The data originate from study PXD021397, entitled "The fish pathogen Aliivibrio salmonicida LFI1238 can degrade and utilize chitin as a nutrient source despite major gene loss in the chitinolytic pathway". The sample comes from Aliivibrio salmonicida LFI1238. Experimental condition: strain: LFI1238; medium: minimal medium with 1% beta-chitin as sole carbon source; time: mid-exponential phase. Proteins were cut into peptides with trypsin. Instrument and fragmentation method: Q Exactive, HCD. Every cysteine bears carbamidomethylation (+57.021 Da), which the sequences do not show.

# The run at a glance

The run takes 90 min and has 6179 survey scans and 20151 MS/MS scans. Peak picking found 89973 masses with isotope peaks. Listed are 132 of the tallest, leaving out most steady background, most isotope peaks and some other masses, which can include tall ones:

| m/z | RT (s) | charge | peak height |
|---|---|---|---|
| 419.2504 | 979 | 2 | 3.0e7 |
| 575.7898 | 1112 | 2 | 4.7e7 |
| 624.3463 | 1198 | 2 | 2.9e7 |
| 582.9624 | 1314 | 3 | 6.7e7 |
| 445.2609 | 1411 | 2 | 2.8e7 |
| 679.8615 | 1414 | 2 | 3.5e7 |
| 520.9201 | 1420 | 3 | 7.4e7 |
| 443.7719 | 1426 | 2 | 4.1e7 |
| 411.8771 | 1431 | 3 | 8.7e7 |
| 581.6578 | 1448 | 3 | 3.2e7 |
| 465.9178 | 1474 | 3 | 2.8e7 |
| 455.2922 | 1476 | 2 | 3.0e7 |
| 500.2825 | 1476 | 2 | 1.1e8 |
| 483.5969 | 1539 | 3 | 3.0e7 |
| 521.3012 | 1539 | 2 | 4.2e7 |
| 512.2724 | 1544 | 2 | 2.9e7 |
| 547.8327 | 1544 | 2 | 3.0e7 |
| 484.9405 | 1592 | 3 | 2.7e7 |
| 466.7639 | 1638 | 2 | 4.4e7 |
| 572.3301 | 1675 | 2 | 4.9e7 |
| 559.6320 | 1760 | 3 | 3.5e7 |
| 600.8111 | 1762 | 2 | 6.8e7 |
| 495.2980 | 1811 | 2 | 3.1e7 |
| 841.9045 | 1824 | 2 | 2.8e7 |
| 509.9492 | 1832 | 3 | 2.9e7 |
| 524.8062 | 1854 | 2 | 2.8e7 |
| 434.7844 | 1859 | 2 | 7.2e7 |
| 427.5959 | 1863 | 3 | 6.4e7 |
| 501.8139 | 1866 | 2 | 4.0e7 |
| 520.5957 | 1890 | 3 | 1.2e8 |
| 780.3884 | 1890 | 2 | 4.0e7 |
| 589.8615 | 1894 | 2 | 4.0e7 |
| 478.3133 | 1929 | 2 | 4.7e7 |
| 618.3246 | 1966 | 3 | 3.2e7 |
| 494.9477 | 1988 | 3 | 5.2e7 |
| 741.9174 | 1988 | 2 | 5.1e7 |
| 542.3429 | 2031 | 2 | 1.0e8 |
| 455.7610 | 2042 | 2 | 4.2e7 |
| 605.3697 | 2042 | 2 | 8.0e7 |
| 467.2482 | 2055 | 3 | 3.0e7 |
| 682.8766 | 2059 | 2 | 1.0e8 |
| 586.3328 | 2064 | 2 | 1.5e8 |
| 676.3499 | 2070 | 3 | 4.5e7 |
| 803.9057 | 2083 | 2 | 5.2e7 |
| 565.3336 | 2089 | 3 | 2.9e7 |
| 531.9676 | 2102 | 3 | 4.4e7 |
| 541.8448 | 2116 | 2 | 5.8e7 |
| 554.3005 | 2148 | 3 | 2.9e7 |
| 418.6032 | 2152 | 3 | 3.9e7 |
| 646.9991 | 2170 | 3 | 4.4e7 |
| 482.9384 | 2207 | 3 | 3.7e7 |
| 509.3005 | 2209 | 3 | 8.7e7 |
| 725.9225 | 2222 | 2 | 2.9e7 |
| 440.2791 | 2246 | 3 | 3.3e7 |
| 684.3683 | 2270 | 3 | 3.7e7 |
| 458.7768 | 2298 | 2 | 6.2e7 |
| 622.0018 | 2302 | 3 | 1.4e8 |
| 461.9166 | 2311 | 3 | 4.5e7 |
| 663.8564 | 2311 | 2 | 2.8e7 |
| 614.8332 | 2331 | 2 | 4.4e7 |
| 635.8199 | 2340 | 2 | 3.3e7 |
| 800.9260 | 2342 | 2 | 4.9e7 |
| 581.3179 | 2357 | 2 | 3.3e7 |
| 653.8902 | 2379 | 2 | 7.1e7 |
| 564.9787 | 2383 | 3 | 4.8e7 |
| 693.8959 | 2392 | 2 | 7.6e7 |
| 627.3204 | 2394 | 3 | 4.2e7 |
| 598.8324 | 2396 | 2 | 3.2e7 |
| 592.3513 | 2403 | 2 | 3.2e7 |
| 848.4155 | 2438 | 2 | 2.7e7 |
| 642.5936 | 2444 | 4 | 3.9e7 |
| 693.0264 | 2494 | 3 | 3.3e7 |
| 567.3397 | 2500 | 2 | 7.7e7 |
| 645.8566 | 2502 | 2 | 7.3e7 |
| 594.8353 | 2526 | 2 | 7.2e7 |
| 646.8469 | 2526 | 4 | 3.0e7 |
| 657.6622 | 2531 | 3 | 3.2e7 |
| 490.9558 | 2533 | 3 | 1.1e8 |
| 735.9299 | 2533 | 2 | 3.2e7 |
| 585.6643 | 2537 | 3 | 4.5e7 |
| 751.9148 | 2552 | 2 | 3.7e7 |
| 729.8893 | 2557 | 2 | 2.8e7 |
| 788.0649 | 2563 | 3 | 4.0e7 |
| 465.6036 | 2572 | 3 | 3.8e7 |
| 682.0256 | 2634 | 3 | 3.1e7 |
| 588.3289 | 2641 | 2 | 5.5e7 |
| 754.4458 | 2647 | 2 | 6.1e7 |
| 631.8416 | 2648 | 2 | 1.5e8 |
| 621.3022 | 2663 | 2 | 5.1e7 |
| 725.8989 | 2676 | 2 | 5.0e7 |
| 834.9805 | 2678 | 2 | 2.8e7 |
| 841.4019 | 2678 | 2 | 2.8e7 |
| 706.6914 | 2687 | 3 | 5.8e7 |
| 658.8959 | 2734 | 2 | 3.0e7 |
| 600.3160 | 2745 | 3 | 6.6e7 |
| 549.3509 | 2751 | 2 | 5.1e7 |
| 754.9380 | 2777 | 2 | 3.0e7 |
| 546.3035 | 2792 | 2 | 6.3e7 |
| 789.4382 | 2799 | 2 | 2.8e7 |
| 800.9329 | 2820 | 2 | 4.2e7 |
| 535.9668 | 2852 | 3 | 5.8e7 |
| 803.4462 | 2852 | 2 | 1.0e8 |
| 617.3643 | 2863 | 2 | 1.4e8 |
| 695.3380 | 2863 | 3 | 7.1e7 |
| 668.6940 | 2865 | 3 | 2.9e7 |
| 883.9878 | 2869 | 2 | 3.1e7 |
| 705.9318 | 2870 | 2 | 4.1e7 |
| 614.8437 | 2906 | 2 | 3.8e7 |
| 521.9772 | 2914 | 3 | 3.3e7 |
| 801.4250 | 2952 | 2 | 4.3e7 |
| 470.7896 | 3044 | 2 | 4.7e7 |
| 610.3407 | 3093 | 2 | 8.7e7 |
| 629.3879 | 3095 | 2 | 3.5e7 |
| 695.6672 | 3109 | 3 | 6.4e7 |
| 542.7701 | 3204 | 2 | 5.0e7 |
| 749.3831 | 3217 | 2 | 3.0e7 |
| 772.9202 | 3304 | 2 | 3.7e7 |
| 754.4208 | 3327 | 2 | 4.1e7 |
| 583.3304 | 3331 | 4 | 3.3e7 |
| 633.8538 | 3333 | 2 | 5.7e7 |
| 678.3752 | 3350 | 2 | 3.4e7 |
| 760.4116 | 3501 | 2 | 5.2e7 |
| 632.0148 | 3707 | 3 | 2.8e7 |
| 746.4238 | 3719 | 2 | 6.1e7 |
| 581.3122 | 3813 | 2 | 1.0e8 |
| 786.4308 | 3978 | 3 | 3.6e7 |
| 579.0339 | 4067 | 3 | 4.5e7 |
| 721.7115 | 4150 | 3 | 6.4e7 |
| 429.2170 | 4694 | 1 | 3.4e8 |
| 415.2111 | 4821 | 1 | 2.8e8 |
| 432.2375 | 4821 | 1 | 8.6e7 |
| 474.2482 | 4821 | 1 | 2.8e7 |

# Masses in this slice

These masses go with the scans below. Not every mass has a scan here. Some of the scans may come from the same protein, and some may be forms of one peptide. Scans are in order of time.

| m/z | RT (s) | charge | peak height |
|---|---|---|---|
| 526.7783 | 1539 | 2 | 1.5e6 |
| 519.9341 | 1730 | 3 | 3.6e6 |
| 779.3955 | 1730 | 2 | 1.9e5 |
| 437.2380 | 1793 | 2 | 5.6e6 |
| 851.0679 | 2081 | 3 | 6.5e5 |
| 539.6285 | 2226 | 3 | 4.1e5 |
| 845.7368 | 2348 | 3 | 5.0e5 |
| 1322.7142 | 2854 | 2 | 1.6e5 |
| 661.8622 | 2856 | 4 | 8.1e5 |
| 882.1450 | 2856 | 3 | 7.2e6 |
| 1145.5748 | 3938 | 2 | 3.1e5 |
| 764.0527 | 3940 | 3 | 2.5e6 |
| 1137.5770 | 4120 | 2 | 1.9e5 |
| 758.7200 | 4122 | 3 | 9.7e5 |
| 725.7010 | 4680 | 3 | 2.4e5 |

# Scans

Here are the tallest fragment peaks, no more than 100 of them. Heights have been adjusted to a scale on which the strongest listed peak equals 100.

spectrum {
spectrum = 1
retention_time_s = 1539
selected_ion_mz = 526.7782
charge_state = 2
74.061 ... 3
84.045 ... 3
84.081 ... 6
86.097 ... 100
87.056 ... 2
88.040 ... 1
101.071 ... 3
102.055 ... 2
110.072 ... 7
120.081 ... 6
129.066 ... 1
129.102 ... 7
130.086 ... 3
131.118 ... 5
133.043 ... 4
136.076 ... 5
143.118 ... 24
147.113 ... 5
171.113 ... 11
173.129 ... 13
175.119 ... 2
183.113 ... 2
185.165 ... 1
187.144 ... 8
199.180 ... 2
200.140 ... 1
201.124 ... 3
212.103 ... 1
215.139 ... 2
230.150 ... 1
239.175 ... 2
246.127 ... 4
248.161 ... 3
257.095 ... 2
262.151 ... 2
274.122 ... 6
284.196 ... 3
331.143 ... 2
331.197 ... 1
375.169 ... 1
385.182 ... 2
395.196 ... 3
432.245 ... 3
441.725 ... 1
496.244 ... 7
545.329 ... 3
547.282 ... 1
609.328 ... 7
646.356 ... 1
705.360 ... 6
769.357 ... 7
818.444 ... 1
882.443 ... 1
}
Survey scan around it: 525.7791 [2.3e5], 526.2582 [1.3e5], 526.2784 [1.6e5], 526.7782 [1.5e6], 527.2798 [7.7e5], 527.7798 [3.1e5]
Putative peptide: GLICLTM(ox)TK
Estimated confidence: 99%
Peaks accounted for: 147.113: y1, 248.161: y2, 395.196: y3, 496.244: y4, 609.328: y5, 769.357: y6, 385.182: y6^2, 882.443: y7, 441.725: y7^2, 171.113: b2, 284.196: b3, 129.102: y1-H2O, 130.086: y1-NH3, 230.150: y2-H2O, 331.197: y3-CH4SO, 432.245: y4-CH4SO, 545.329: y5-CH4SO, 705.360: y6-CH4SO, 818.444: y7-CH4SO, 143.118: a2, 187.144: LT-CO internal, 215.139: LT internal, 246.127: IC-CO internal, 274.122: IC internal, 375.169: CLT internal, 74.061: imm. T, 84.081: imm. K-NH3, 86.097: imm. L/I, 133.043: imm. C(cam)

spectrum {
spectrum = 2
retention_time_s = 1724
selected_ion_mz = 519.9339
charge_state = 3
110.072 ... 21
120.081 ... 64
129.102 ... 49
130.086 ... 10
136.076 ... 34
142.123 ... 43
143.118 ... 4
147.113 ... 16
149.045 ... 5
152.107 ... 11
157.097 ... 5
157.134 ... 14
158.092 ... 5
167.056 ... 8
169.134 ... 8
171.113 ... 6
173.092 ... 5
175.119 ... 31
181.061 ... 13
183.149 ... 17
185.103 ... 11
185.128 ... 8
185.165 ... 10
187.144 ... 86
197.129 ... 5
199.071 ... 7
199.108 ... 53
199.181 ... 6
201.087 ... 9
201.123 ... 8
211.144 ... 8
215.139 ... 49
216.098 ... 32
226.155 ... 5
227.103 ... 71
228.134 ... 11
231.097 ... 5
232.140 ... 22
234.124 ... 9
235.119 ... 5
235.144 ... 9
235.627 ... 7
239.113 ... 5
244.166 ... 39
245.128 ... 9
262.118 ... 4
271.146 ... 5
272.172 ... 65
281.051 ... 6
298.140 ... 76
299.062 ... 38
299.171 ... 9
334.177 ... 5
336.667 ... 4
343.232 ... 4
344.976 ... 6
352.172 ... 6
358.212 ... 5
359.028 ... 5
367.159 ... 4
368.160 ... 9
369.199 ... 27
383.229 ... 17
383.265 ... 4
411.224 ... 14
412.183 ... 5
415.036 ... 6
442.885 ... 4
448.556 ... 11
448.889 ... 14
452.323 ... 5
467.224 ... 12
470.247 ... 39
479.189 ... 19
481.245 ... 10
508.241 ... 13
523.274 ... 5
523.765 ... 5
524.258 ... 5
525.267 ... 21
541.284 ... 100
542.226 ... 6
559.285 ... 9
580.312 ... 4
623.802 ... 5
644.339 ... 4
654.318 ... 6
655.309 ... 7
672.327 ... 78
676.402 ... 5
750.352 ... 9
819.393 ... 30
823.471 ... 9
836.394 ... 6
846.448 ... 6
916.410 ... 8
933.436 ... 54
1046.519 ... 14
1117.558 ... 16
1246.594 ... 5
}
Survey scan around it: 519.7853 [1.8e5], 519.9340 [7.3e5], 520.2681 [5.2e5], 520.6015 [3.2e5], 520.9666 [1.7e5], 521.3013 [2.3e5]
Putative peptide: ITPEAINFMATHGR
Estimated confidence: 99%
Peaks accounted for: 175.119: y1, 232.140: y2, 369.199: y3, 185.103: y3^2, 470.247: y4, 235.627: y4^2, 541.284: y5, 271.146: y5^2, 672.327: y6, 336.667: y6^2, 819.393: y7, 933.436: y8, 467.224: y8^2, 1046.519: y9, 523.765: y9^2, 1117.558: y10, 559.285: y10^2, 1246.594: y11, 623.802: y11^2, 448.556: y12^3, 215.139: b2, 158.092: y1-NH3, 352.172: y3-NH3, 523.274: y5-H2O, 524.258: y5-NH3, 654.318: y6-H2O, 916.410: y8-NH3, 197.129: b2-H2O, 187.144: a2, 157.134: AI-CO internal, 171.113: TP-CO internal, 173.092: AT internal, 185.128: AI internal, 199.108: TP internal, 201.087: EA internal, 227.103: PE internal, 228.134: IN internal, 234.124: NF-CO internal, 239.113: TH internal, 262.118: NF internal, 298.140: PEA internal, 299.171: AIN internal, 411.224: PEAI internal, 525.267: PEAIN internal, 110.072: imm. H, 120.081: imm. F, 448.889: y12^3 iso1

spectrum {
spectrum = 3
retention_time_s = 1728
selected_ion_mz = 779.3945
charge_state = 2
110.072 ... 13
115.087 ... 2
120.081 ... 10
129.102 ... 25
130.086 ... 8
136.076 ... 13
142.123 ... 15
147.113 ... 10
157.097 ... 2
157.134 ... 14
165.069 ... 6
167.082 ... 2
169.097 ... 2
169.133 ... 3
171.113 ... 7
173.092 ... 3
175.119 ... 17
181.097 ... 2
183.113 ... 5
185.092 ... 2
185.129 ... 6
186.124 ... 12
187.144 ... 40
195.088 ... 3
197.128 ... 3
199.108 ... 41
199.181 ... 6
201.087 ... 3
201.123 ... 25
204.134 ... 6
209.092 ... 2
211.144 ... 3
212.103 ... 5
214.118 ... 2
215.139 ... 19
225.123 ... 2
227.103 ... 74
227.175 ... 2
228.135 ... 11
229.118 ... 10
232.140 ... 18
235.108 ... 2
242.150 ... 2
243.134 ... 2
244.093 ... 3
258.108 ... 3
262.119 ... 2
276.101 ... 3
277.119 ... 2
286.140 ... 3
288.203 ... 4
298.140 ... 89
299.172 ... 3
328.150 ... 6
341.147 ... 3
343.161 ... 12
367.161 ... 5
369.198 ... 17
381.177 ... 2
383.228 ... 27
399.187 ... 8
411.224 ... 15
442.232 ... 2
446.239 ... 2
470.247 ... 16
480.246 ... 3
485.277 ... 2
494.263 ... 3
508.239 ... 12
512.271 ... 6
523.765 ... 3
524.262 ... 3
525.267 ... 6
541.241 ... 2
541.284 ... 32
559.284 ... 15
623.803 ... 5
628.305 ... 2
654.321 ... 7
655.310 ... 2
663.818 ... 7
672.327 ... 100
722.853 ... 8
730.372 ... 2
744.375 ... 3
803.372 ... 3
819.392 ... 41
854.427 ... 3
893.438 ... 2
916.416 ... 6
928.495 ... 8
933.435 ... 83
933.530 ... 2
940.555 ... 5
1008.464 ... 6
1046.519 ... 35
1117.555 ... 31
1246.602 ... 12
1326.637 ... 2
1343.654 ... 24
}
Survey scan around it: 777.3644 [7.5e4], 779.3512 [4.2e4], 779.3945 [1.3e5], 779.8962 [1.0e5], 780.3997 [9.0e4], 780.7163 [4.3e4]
The same neutral mass as scan 2, in a different charge state and at about the same time. Recurring here: scan 2's y7, y8, y9, y9^2, y10, y10^2, y11 and y11^2.
Putative peptide: ITPEAINFMATHGR
Estimated confidence: 99%
Peaks accounted for: 175.119: y1, 232.140: y2, 369.198: y3, 470.247: y4, 541.284: y5, 672.327: y6, 819.392: y7, 933.435: y8, 1046.519: y9, 523.765: y9^2, 1117.555: y10, 559.284: y10^2, 1246.602: y11, 623.803: y11^2, 1343.654: y12, 722.853: y13^2, 215.139: b2, 512.271: b5, 524.262: y5-NH3, 916.416: y8-NH3, 197.128: b2-H2O, 494.263: b5-H2O, 187.144: a2, 157.134: AI-CO internal, 171.113: TP-CO internal, 173.092: AT internal, 181.097: TP-H2O internal, 185.129: AI internal, 195.088: HG internal, 199.108: TP internal, 201.087: EA internal, 209.092: PE-H2O internal, 227.103: PE internal, 228.135: IN internal, 262.119: NF internal, 298.140: PEA internal, 299.172: AIN internal, 328.150: TPE internal, 399.187: TPEA internal, 411.224: PEAI internal, 446.239: AINF internal, 525.267: PEAIN internal, 110.072: imm. H, 120.081: imm. F

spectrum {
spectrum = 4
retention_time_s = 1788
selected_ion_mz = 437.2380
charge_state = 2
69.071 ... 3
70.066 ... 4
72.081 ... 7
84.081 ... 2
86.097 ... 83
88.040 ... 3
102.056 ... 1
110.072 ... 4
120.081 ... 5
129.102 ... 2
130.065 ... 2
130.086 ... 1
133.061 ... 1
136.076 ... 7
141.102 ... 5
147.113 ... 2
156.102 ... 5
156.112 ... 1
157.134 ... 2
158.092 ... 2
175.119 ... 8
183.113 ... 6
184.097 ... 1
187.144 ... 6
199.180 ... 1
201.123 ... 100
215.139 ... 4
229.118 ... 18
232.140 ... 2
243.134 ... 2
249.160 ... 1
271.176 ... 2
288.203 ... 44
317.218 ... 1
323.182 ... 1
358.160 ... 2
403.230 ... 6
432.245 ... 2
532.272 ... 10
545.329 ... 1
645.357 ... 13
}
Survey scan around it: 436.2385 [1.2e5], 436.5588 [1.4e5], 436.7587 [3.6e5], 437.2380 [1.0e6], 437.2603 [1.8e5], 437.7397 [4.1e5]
Putative peptide: DIIEDIR
Estimated confidence: 50%
Next best: DLIEDIR [50%]
These differ only by I and L, which have the same mass.
Peaks accounted for, taking the likeliest candidate: 175.119: y1, 288.203: y2, 403.230: y3, 532.272: y4, 645.357: y5, 323.182: y5^2, 229.118: b2, 158.092: y1-NH3, 271.176: y2-NH3, 88.040: a1, 201.123: a2, 215.139: IE-CO internal, 243.134: IE internal, 358.160: IED internal, 86.097: imm. L/I, 102.056: imm. E

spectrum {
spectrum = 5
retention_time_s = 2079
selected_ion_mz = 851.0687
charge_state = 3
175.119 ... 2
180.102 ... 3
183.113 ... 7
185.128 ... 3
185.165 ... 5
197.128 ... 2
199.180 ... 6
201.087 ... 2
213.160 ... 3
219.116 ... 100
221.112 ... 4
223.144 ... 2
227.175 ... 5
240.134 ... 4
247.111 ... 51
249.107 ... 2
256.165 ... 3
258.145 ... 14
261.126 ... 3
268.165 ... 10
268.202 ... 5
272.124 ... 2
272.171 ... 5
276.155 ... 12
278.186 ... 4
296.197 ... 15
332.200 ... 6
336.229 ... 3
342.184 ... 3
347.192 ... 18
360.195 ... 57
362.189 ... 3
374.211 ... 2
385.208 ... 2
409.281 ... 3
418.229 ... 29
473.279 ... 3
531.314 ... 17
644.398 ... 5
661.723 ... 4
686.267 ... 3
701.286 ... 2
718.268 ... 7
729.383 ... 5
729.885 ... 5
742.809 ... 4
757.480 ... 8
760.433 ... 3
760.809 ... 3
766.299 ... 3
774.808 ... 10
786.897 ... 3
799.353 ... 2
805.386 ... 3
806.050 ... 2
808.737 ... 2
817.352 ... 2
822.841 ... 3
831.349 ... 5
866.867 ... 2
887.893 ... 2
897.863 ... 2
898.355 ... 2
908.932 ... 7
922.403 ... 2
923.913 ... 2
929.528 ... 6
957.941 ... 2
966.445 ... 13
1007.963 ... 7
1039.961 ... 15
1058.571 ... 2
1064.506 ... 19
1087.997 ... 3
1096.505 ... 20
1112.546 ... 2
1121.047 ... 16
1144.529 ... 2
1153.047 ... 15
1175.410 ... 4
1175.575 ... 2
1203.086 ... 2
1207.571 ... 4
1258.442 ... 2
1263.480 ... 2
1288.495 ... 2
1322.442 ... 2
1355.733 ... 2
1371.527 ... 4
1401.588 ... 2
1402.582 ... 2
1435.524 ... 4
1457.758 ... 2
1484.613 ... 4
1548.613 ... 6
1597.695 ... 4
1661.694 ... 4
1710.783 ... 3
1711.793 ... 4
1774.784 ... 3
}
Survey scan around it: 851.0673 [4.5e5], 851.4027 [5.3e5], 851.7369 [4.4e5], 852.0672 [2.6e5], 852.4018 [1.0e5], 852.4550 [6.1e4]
Putative peptide: M(ox)VILM(ox)DDEDRENEGDLIIAAEK
Estimated confidence: 99%
Peaks accounted for: 276.155: y2, 347.192: y3, 418.229: y4, 531.314: y5, 644.398: y6, 757.480: y7, 929.528: y9, 1058.571: y10, 1457.758: y13, 729.383: y13^2, 786.897: y14^2, 908.932: y16^2, 966.445: y17^2, 1039.961: y18^2, 1096.505: y19^2, 1153.047: y20^2, 247.111: b2, 360.195: b3, 473.279: b4, 897.863: b15^2, 258.145: y2-H2O, 1007.963: y18-CH4SO^2, 1064.506: y19-CH4SO^2, 1087.997: y19-NH3^2, 1121.047: y20-CH4SO^2, 1144.529: y20-NH3^2, 183.113: b2-CH4SO, 296.197: b3-CH4SO, 342.184: b3-H2O, 409.281: b4-CH4SO, 831.349: b14-H2O^2, 219.116: a2, 332.200: a3, 185.128: IA internal, 185.165: VI-CO internal, 199.180: IL-CO internal, 201.087: AE internal, 213.160: VI internal, 227.175: IL internal, 256.165: IAA internal, 261.126: LM(ox) internal, 272.124: AAE internal, 374.211: ILM(ox) internal, 385.208: IAAE internal, 729.885: y13^2 iso1

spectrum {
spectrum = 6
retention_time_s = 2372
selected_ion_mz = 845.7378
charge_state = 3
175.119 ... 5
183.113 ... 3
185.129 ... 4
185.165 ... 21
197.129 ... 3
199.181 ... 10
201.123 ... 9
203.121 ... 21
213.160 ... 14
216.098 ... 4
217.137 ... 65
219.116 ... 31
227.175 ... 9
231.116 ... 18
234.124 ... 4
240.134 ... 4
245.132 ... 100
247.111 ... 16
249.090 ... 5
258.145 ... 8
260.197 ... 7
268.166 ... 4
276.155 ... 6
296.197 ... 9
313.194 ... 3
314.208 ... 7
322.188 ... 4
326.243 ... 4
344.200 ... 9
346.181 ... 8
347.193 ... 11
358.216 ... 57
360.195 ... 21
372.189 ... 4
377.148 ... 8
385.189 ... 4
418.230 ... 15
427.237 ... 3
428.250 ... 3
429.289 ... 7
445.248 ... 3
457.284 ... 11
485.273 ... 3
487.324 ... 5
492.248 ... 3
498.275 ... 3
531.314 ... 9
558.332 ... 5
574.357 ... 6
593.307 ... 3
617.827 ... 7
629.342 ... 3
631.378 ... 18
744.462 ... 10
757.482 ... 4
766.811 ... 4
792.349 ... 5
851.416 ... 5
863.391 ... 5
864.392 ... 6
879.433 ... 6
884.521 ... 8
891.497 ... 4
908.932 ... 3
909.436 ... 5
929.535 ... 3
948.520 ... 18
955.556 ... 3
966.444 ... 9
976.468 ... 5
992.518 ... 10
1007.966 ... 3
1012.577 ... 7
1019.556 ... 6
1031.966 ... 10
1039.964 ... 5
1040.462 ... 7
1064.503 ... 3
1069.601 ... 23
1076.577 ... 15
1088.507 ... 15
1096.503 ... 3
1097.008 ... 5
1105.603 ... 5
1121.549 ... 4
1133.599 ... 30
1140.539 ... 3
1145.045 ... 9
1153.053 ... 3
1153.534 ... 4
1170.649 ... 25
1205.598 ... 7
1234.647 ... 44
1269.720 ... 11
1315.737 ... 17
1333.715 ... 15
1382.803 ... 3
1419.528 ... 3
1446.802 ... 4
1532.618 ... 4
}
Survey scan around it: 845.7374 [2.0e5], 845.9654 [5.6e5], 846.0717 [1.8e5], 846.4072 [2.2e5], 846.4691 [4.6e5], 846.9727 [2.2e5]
Compared with scan 5, this peptide measures about 15.99 Da lighter. Recurring here: that scan's y5, y7, y9, y16^2, y17^2, y18^2, y19^2 and y20^2. Moved by the same mass: that scan's b2 to 231.116, b3 to 344.200, b4 to 457.284.
Putative peptide: MVILM(ox)DDEDRENEGDLIIAAEK
Estimated confidence: 70%
Next best: M(ox)VILMDDEDRENEGDLIIAAEK [20%]
The site of the modification is ambiguous.
Peaks accounted for, taking the likeliest candidate: 276.155: y2, 347.193: y3, 418.230: y4, 531.314: y5, 757.482: y7, 929.535: y9, 851.416: y15^2, 908.932: y16^2, 966.444: y17^2, 1039.964: y18^2, 1096.503: y19^2, 1153.053: y20^2, 231.116: b2, 344.200: b3, 457.284: b4, 258.145: y2-H2O, 428.250: y8-NH3^2, 1007.966: y18-CH4SO^2, 1064.503: y19-CH4SO^2, 203.121: a2, 429.289: a4, 909.436: y16^2 iso1, 1040.462: y18^2 iso1, 1097.008: y19^2 iso1

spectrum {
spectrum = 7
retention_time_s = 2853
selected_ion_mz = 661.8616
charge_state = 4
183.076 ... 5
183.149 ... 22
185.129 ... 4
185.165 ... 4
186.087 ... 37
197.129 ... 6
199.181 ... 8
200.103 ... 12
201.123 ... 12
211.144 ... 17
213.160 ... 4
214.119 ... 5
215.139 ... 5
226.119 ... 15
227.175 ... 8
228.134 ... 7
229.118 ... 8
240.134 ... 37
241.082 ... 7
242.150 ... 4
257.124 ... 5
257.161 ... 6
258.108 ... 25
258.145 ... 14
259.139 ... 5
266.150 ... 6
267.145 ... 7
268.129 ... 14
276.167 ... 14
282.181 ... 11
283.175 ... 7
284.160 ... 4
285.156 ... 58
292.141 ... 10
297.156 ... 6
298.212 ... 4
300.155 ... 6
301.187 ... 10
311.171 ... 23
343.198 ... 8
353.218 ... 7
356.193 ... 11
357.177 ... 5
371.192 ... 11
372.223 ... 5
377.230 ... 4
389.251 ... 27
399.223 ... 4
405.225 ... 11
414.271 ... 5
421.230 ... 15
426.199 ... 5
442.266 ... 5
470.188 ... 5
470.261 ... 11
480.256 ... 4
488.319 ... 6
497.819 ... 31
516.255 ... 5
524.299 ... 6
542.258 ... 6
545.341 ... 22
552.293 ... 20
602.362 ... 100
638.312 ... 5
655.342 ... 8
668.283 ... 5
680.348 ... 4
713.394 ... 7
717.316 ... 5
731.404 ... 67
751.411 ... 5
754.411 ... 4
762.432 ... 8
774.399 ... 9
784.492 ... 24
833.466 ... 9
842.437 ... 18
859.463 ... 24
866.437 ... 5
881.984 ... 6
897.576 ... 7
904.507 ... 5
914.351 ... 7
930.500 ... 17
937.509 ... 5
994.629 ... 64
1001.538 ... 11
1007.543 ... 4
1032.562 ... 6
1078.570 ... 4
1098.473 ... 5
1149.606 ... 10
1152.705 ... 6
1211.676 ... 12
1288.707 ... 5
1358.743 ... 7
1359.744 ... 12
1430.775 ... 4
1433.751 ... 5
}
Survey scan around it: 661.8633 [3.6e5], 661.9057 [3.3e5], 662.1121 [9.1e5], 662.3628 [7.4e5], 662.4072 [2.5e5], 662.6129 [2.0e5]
Putative peptide: NAVAADLVQPGHIFPLAAQEGGVLTR
Estimated confidence: 99%
Peaks accounted for: 276.167: y2, 389.251: y3, 488.319: y4, 545.341: y5, 602.362: y6, 731.404: y7, 859.463: y8, 930.500: y9, 1001.538: y10, 1211.676: y12, 1358.743: y13, 881.984: y17^2, 186.087: b2, 285.156: b3, 356.193: b4, 542.258: b6, 655.342: b7, 754.411: b8, 1433.751: b14, 259.139: y2-NH3, 372.223: y3-NH3, 713.394: y7-H2O, 842.437: y8-NH3, 421.230: y8-H2O^2, 267.145: b3-H2O, 268.129: b3-NH3, 638.312: b7-NH3, 257.161: a3, 183.149: PL-CO internal, 185.129: LA internal, 185.165: LV-CO internal, 197.129: LT-H2O internal, 200.103: AQ internal, 201.123: DL-CO internal, 211.144: PL internal, 213.160: LV internal, 214.119: GGV internal, 215.139: LT internal, 226.119: QP internal, 228.134: VQ internal, 229.118: DL internal, 242.150: AVA internal, 258.108: QE internal, 282.181: PLA internal, 292.141: PGH internal, 300.155: ADL internal, 353.218: PLAA internal, 357.177: VAAD internal, 371.192: AADL internal, 399.223: ADLV internal, 405.225: PGHI internal, 552.293: PGHIF internal
Apparently also in the isolation window: GLSAPIGSLLLGPK/2 at m/z 661.91, with 258.145: b3, 301.187: y3, 414.271: y4, 784.492: y8, 897.576: y9, 994.629: y10, 1152.705: y12

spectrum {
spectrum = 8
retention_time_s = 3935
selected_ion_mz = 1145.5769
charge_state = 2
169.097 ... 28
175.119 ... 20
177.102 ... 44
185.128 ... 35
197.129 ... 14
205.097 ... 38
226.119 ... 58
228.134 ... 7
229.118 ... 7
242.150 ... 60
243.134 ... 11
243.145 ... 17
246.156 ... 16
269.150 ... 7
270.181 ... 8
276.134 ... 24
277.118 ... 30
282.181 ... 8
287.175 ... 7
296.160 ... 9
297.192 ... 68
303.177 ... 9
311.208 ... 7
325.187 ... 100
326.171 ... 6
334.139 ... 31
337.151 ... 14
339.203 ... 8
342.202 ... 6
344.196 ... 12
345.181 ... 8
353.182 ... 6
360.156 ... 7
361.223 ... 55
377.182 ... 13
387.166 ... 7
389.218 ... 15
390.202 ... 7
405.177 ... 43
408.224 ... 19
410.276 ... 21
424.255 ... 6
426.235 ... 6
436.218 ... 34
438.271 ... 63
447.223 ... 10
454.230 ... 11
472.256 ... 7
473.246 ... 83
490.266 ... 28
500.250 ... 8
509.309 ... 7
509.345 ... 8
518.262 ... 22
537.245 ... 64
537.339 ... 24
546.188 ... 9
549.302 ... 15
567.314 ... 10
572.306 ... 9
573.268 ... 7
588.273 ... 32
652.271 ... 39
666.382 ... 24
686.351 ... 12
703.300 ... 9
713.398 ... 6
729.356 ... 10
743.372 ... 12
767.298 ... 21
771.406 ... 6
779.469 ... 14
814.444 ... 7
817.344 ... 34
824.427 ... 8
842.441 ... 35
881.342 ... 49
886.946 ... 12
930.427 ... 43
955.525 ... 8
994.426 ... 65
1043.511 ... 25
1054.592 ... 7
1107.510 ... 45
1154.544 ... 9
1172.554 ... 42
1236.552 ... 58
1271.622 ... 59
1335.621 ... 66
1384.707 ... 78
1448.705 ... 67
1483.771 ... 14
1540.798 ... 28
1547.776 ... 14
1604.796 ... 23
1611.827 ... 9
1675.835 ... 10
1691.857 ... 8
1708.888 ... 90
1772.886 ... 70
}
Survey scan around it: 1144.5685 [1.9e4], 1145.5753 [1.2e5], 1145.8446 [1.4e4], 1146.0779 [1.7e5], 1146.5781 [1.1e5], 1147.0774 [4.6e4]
Putative peptide: LAGFEPAGVIVEILNDDGSM(ox)AR
Estimated confidence: 99%
Peaks accounted for: 175.119: y1, 246.156: y2, 537.245: y5, 652.271: y6, 767.298: y7, 881.342: y8, 994.426: y9, 1107.510: y10, 1236.552: y11, 1335.621: y12, 1448.705: y13, 1547.776: y14, 1604.796: y15, 1675.835: y16, 1772.886: y17, 886.946: y17^2, 185.128: b2, 242.150: b3, 389.218: b4, 518.262: b5, 686.351: b7, 743.372: b8, 842.441: b9, 955.525: b10, 1054.592: b11, 473.246: y5-CH4SO, 588.273: y6-CH4SO, 703.300: y7-CH4SO, 817.344: y8-CH4SO, 930.427: y9-CH4SO, 1043.511: y10-CH4SO, 1172.554: y11-CH4SO, 1271.622: y12-CH4SO, 1384.707: y13-CH4SO, 1483.771: y14-CH4SO, 1540.798: y15-CH4SO, 1611.827: y16-CH4SO, 1708.888: y17-CH4SO, 500.250: b5-H2O, 824.427: b9-H2O, 361.223: a4, 490.266: a5, 814.444: a9, 226.119: PAG internal, 228.134: AGV internal, 270.181: GVI internal, 276.134: AGF internal, 325.187: PAGV internal, 334.139: GFE internal, 342.202: IVE internal, 405.177: AGFE internal, 438.271: PAGVI internal, 537.339: PAGVIV internal

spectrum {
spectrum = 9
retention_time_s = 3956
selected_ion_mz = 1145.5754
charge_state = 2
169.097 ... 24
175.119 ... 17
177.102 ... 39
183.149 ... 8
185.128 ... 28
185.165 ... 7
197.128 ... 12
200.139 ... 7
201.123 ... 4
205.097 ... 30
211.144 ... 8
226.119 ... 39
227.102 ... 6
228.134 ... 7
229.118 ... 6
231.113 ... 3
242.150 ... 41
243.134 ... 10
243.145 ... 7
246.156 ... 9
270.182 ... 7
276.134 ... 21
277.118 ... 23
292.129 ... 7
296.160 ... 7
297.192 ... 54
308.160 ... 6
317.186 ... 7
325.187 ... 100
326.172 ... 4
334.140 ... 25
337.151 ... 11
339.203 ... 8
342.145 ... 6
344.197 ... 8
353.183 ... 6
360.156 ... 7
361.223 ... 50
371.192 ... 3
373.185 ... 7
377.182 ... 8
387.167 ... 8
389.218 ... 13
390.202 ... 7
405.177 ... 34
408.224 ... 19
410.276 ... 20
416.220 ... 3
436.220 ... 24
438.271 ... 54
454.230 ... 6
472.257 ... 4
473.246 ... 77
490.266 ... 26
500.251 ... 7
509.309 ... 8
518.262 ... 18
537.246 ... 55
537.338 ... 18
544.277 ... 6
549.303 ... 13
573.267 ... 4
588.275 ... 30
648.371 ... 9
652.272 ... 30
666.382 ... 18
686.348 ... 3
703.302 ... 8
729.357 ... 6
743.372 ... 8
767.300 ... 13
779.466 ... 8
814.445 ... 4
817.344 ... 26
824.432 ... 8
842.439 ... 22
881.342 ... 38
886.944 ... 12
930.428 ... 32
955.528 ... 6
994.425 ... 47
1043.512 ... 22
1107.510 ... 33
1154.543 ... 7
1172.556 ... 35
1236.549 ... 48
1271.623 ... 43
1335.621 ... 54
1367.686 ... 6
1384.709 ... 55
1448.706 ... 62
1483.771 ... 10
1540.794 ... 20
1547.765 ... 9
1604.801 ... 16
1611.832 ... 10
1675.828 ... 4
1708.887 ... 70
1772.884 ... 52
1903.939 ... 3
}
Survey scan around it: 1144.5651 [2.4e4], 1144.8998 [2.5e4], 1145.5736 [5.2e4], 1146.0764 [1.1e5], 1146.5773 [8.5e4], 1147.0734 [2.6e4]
Same precursor as scan 8 and at about the same time. Shared peaks include scan 8's y11, y12, y13, y14, y15, y16, y17 and y17^2.
Putative peptide: LAGFEPAGVIVEILNDDGSM(ox)AR
Estimated confidence: 99%
Peaks accounted for: 175.119: y1, 246.156: y2, 537.246: y5, 652.272: y6, 767.300: y7, 881.342: y8, 994.425: y9, 1107.510: y10, 1236.549: y11, 1335.621: y12, 1448.706: y13, 1547.765: y14, 1604.801: y15, 1675.828: y16, 1772.884: y17, 886.944: y17^2, 185.128: b2, 242.150: b3, 389.218: b4, 518.262: b5, 686.348: b7, 743.372: b8, 842.439: b9, 955.528: b10, 473.246: y5-CH4SO, 588.275: y6-CH4SO, 703.302: y7-CH4SO, 817.344: y8-CH4SO, 930.428: y9-CH4SO, 1043.512: y10-CH4SO, 1172.556: y11-CH4SO, 1271.623: y12-CH4SO, 1384.709: y13-CH4SO, 1483.771: y14-CH4SO, 1540.794: y15-CH4SO, 1611.832: y16-CH4SO, 1708.887: y17-CH4SO, 500.251: b5-H2O, 824.432: b9-H2O, 361.223: a4, 490.266: a5, 814.445: a9, 226.119: PAG internal, 228.134: AGV internal, 270.182: GVI internal, 276.134: AGF internal, 325.187: PAGV internal, 334.140: GFE internal, 405.177: AGFE internal, 438.271: PAGVI internal, 537.338: PAGVIV internal

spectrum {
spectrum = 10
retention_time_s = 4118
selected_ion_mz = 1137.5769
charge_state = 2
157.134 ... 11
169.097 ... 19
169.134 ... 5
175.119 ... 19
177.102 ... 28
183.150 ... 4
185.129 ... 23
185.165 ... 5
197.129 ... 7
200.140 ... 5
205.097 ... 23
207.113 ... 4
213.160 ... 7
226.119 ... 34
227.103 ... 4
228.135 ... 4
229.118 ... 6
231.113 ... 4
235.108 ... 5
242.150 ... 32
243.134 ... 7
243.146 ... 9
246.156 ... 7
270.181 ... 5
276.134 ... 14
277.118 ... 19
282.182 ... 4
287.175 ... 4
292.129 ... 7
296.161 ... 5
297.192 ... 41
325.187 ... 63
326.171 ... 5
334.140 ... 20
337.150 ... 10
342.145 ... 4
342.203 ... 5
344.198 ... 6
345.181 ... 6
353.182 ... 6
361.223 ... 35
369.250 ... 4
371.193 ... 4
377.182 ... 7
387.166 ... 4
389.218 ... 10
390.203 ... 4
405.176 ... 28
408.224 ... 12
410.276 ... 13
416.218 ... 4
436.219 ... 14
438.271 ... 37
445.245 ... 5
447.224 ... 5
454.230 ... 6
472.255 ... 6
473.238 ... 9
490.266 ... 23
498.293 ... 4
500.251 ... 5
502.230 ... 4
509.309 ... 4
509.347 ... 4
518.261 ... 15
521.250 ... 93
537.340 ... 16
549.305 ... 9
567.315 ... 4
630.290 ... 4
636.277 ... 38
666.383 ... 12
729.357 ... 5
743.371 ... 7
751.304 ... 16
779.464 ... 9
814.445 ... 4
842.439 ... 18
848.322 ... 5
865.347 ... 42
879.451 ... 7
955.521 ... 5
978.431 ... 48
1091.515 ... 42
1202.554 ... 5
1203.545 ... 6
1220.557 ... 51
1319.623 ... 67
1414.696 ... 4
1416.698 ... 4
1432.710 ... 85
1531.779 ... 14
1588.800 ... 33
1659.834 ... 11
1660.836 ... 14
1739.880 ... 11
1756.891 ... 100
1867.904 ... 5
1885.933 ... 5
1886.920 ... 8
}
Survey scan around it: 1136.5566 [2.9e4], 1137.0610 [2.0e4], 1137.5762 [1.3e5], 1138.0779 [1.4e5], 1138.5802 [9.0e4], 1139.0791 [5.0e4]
Compared with scan 9, the neutral mass is about 16.00 Da lighter. The peaks in common include scan 9's b3, b4, b5, b8, b9, b10, y1 and y2. Shifted by that mass: scan 9's y5 to 521.250, y6 to 636.277, y7 to 751.304, y8 to 865.347, y9 to 978.431.
Putative peptide: LAGFEPAGVIVEILNDDGSMAR
Estimated confidence: 99%
Peaks accounted for: 175.119: y1, 246.156: y2, 521.250: y5, 636.277: y6, 751.304: y7, 865.347: y8, 978.431: y9, 1091.515: y10, 1220.557: y11, 1319.623: y12, 1432.710: y13, 1531.779: y14, 1588.800: y15, 1659.834: y16, 1756.891: y17, 1885.933: y18, 185.129: b2, 242.150: b3, 389.218: b4, 518.261: b5, 743.371: b8, 842.439: b9, 955.521: b10, 848.322: y8-NH3, 1202.554: y11-H2O, 1414.696: y13-H2O, 500.251: b5-H2O, 157.134: a2, 361.223: a4, 490.266: a5, 814.445: a9, 169.097: PA internal, 177.102: GF-CO internal, 185.165: VI-CO internal, 200.140: LN-CO internal, 205.097: GF internal, 213.160: VI internal, 226.119: PAG internal, 227.103: EP internal, 228.135: LN internal, 229.118: VE internal, 243.134: EI internal, 270.181: GVI internal, 276.134: AGF internal, 277.118: FE internal, 325.187: PAGV internal, 334.140: GFE internal, 342.203: IVE internal, 369.250: GVIV internal, 405.176: AGFE internal, 438.271: PAGVI internal, 537.340: PAGVIV internal, 1660.836: y16 iso1

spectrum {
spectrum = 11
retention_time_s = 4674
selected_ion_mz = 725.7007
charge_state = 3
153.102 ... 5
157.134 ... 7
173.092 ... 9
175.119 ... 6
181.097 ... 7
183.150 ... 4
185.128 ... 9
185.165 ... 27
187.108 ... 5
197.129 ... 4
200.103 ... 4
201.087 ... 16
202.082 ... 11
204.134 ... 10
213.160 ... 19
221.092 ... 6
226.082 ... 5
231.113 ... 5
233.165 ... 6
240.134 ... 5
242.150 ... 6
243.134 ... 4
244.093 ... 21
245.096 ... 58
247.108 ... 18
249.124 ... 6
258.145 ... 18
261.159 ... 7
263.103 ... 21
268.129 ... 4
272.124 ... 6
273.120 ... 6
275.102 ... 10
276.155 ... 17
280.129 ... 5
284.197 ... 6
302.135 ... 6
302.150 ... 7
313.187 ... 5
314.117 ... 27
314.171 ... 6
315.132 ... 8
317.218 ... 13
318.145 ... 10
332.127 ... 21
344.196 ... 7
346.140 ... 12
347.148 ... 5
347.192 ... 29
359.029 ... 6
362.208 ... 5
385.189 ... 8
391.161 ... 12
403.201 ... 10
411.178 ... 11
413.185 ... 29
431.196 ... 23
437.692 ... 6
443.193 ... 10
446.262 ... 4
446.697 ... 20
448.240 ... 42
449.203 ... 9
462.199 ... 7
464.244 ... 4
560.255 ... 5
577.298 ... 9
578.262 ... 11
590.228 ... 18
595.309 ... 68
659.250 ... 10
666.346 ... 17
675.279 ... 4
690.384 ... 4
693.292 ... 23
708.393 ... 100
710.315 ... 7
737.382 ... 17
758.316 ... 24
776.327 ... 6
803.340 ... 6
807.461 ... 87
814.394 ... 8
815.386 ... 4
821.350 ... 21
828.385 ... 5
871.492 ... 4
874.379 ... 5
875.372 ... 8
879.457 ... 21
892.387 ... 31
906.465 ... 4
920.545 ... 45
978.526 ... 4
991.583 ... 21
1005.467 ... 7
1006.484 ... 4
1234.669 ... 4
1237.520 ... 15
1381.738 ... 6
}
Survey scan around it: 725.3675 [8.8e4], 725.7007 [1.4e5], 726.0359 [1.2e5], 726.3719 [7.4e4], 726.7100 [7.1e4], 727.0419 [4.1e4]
Putative peptide: QYAPM(ox)SVFDQALVIFTAEK isolated at M+1
Estimated confidence: 90%
Peaks accounted for: 276.155: y2, 347.192: y3, 448.240: y4, 595.309: y5, 708.393: y6, 807.461: y7, 920.545: y8, 991.583: y9, 1234.669: y11, 1381.738: y12, 906.465: y16^2, 258.145: y2-H2O, 577.298: y5-H2O, 690.384: y6-H2O, 275.102: b2-NH3, 346.140: b3-NH3, 443.193: b4-NH3, 590.228: b5-NH3, 776.327: b7-NH3, 1237.520: b11-NH3, 284.197: ALV internal, 302.135: TAE internal, 313.187: QAL internal, 314.117: PM(ox)S-H2O internal, 315.132: DQA internal, 332.127: PM(ox)S internal, 344.196: IFT-H2O internal, 362.208: IFT internal, 391.161: FDQ internal, 431.196: PM(ox)SV internal, 449.203: SVFD internal, 462.199: FDQA internal, 578.262: PM(ox)SVF internal, 693.292: PM(ox)SVFD internal
Apparently also in the isolation window: SNAEALEVIAEAVAAAGYELGK/3 at m/z 726.04, with 202.082: b2, 204.134: y2, 273.120: b3, 317.218: y3, 446.262: y4, 666.346: y6, 737.382: y7, 814.394: b8, 879.457: y9, 978.526: y10

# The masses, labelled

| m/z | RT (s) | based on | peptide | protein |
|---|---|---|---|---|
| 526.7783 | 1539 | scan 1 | GLICLTM(ox)TK | ribBA |
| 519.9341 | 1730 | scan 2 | ITPEAINFMATHGR | ribBA |
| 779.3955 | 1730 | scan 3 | ITPEAINFMATHGR | ribBA |
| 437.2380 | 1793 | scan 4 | DIIEDIR (I or L uncertain) | ribBA |
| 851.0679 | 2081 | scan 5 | M(ox)VILM(ox)DDEDRENEGDLIIAAEK | ribBA |
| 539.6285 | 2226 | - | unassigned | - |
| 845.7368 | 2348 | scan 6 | MVILM(ox)DDEDRENEGDLIIAAEK (site uncertain) | ribBA |
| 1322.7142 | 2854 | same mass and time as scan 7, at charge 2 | NAVAADLVQPGHIFPLAAQEGGVLTR | ribBA |
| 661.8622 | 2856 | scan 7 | NAVAADLVQPGHIFPLAAQEGGVLTR | ribBA |
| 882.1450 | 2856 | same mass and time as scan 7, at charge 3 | NAVAADLVQPGHIFPLAAQEGGVLTR | ribBA |
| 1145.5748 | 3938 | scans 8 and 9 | LAGFEPAGVIVEILNDDGSM(ox)AR | ribBA |
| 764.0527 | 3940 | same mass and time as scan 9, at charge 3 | LAGFEPAGVIVEILNDDGSM(ox)AR | ribBA |
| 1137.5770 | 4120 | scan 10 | LAGFEPAGVIVEILNDDGSMAR | ribBA |
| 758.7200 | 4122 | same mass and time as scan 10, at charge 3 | LAGFEPAGVIVEILNDDGSMAR | ribBA |
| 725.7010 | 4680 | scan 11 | QYAPM(ox)SVFDQALVIFTAEK isolated at M+1 | atpA |

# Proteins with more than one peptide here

- Scans 1, 2, 3, 4, 5, 6, 7, 8, 9 and 10: 6 peptides of 3,4-dihydroxy-2-butanone 4-phosphate synthase (ribBA, B6EI98). These scans cover residues 8-14, 18-62, 115-140 and 153-174 of its 369 residues.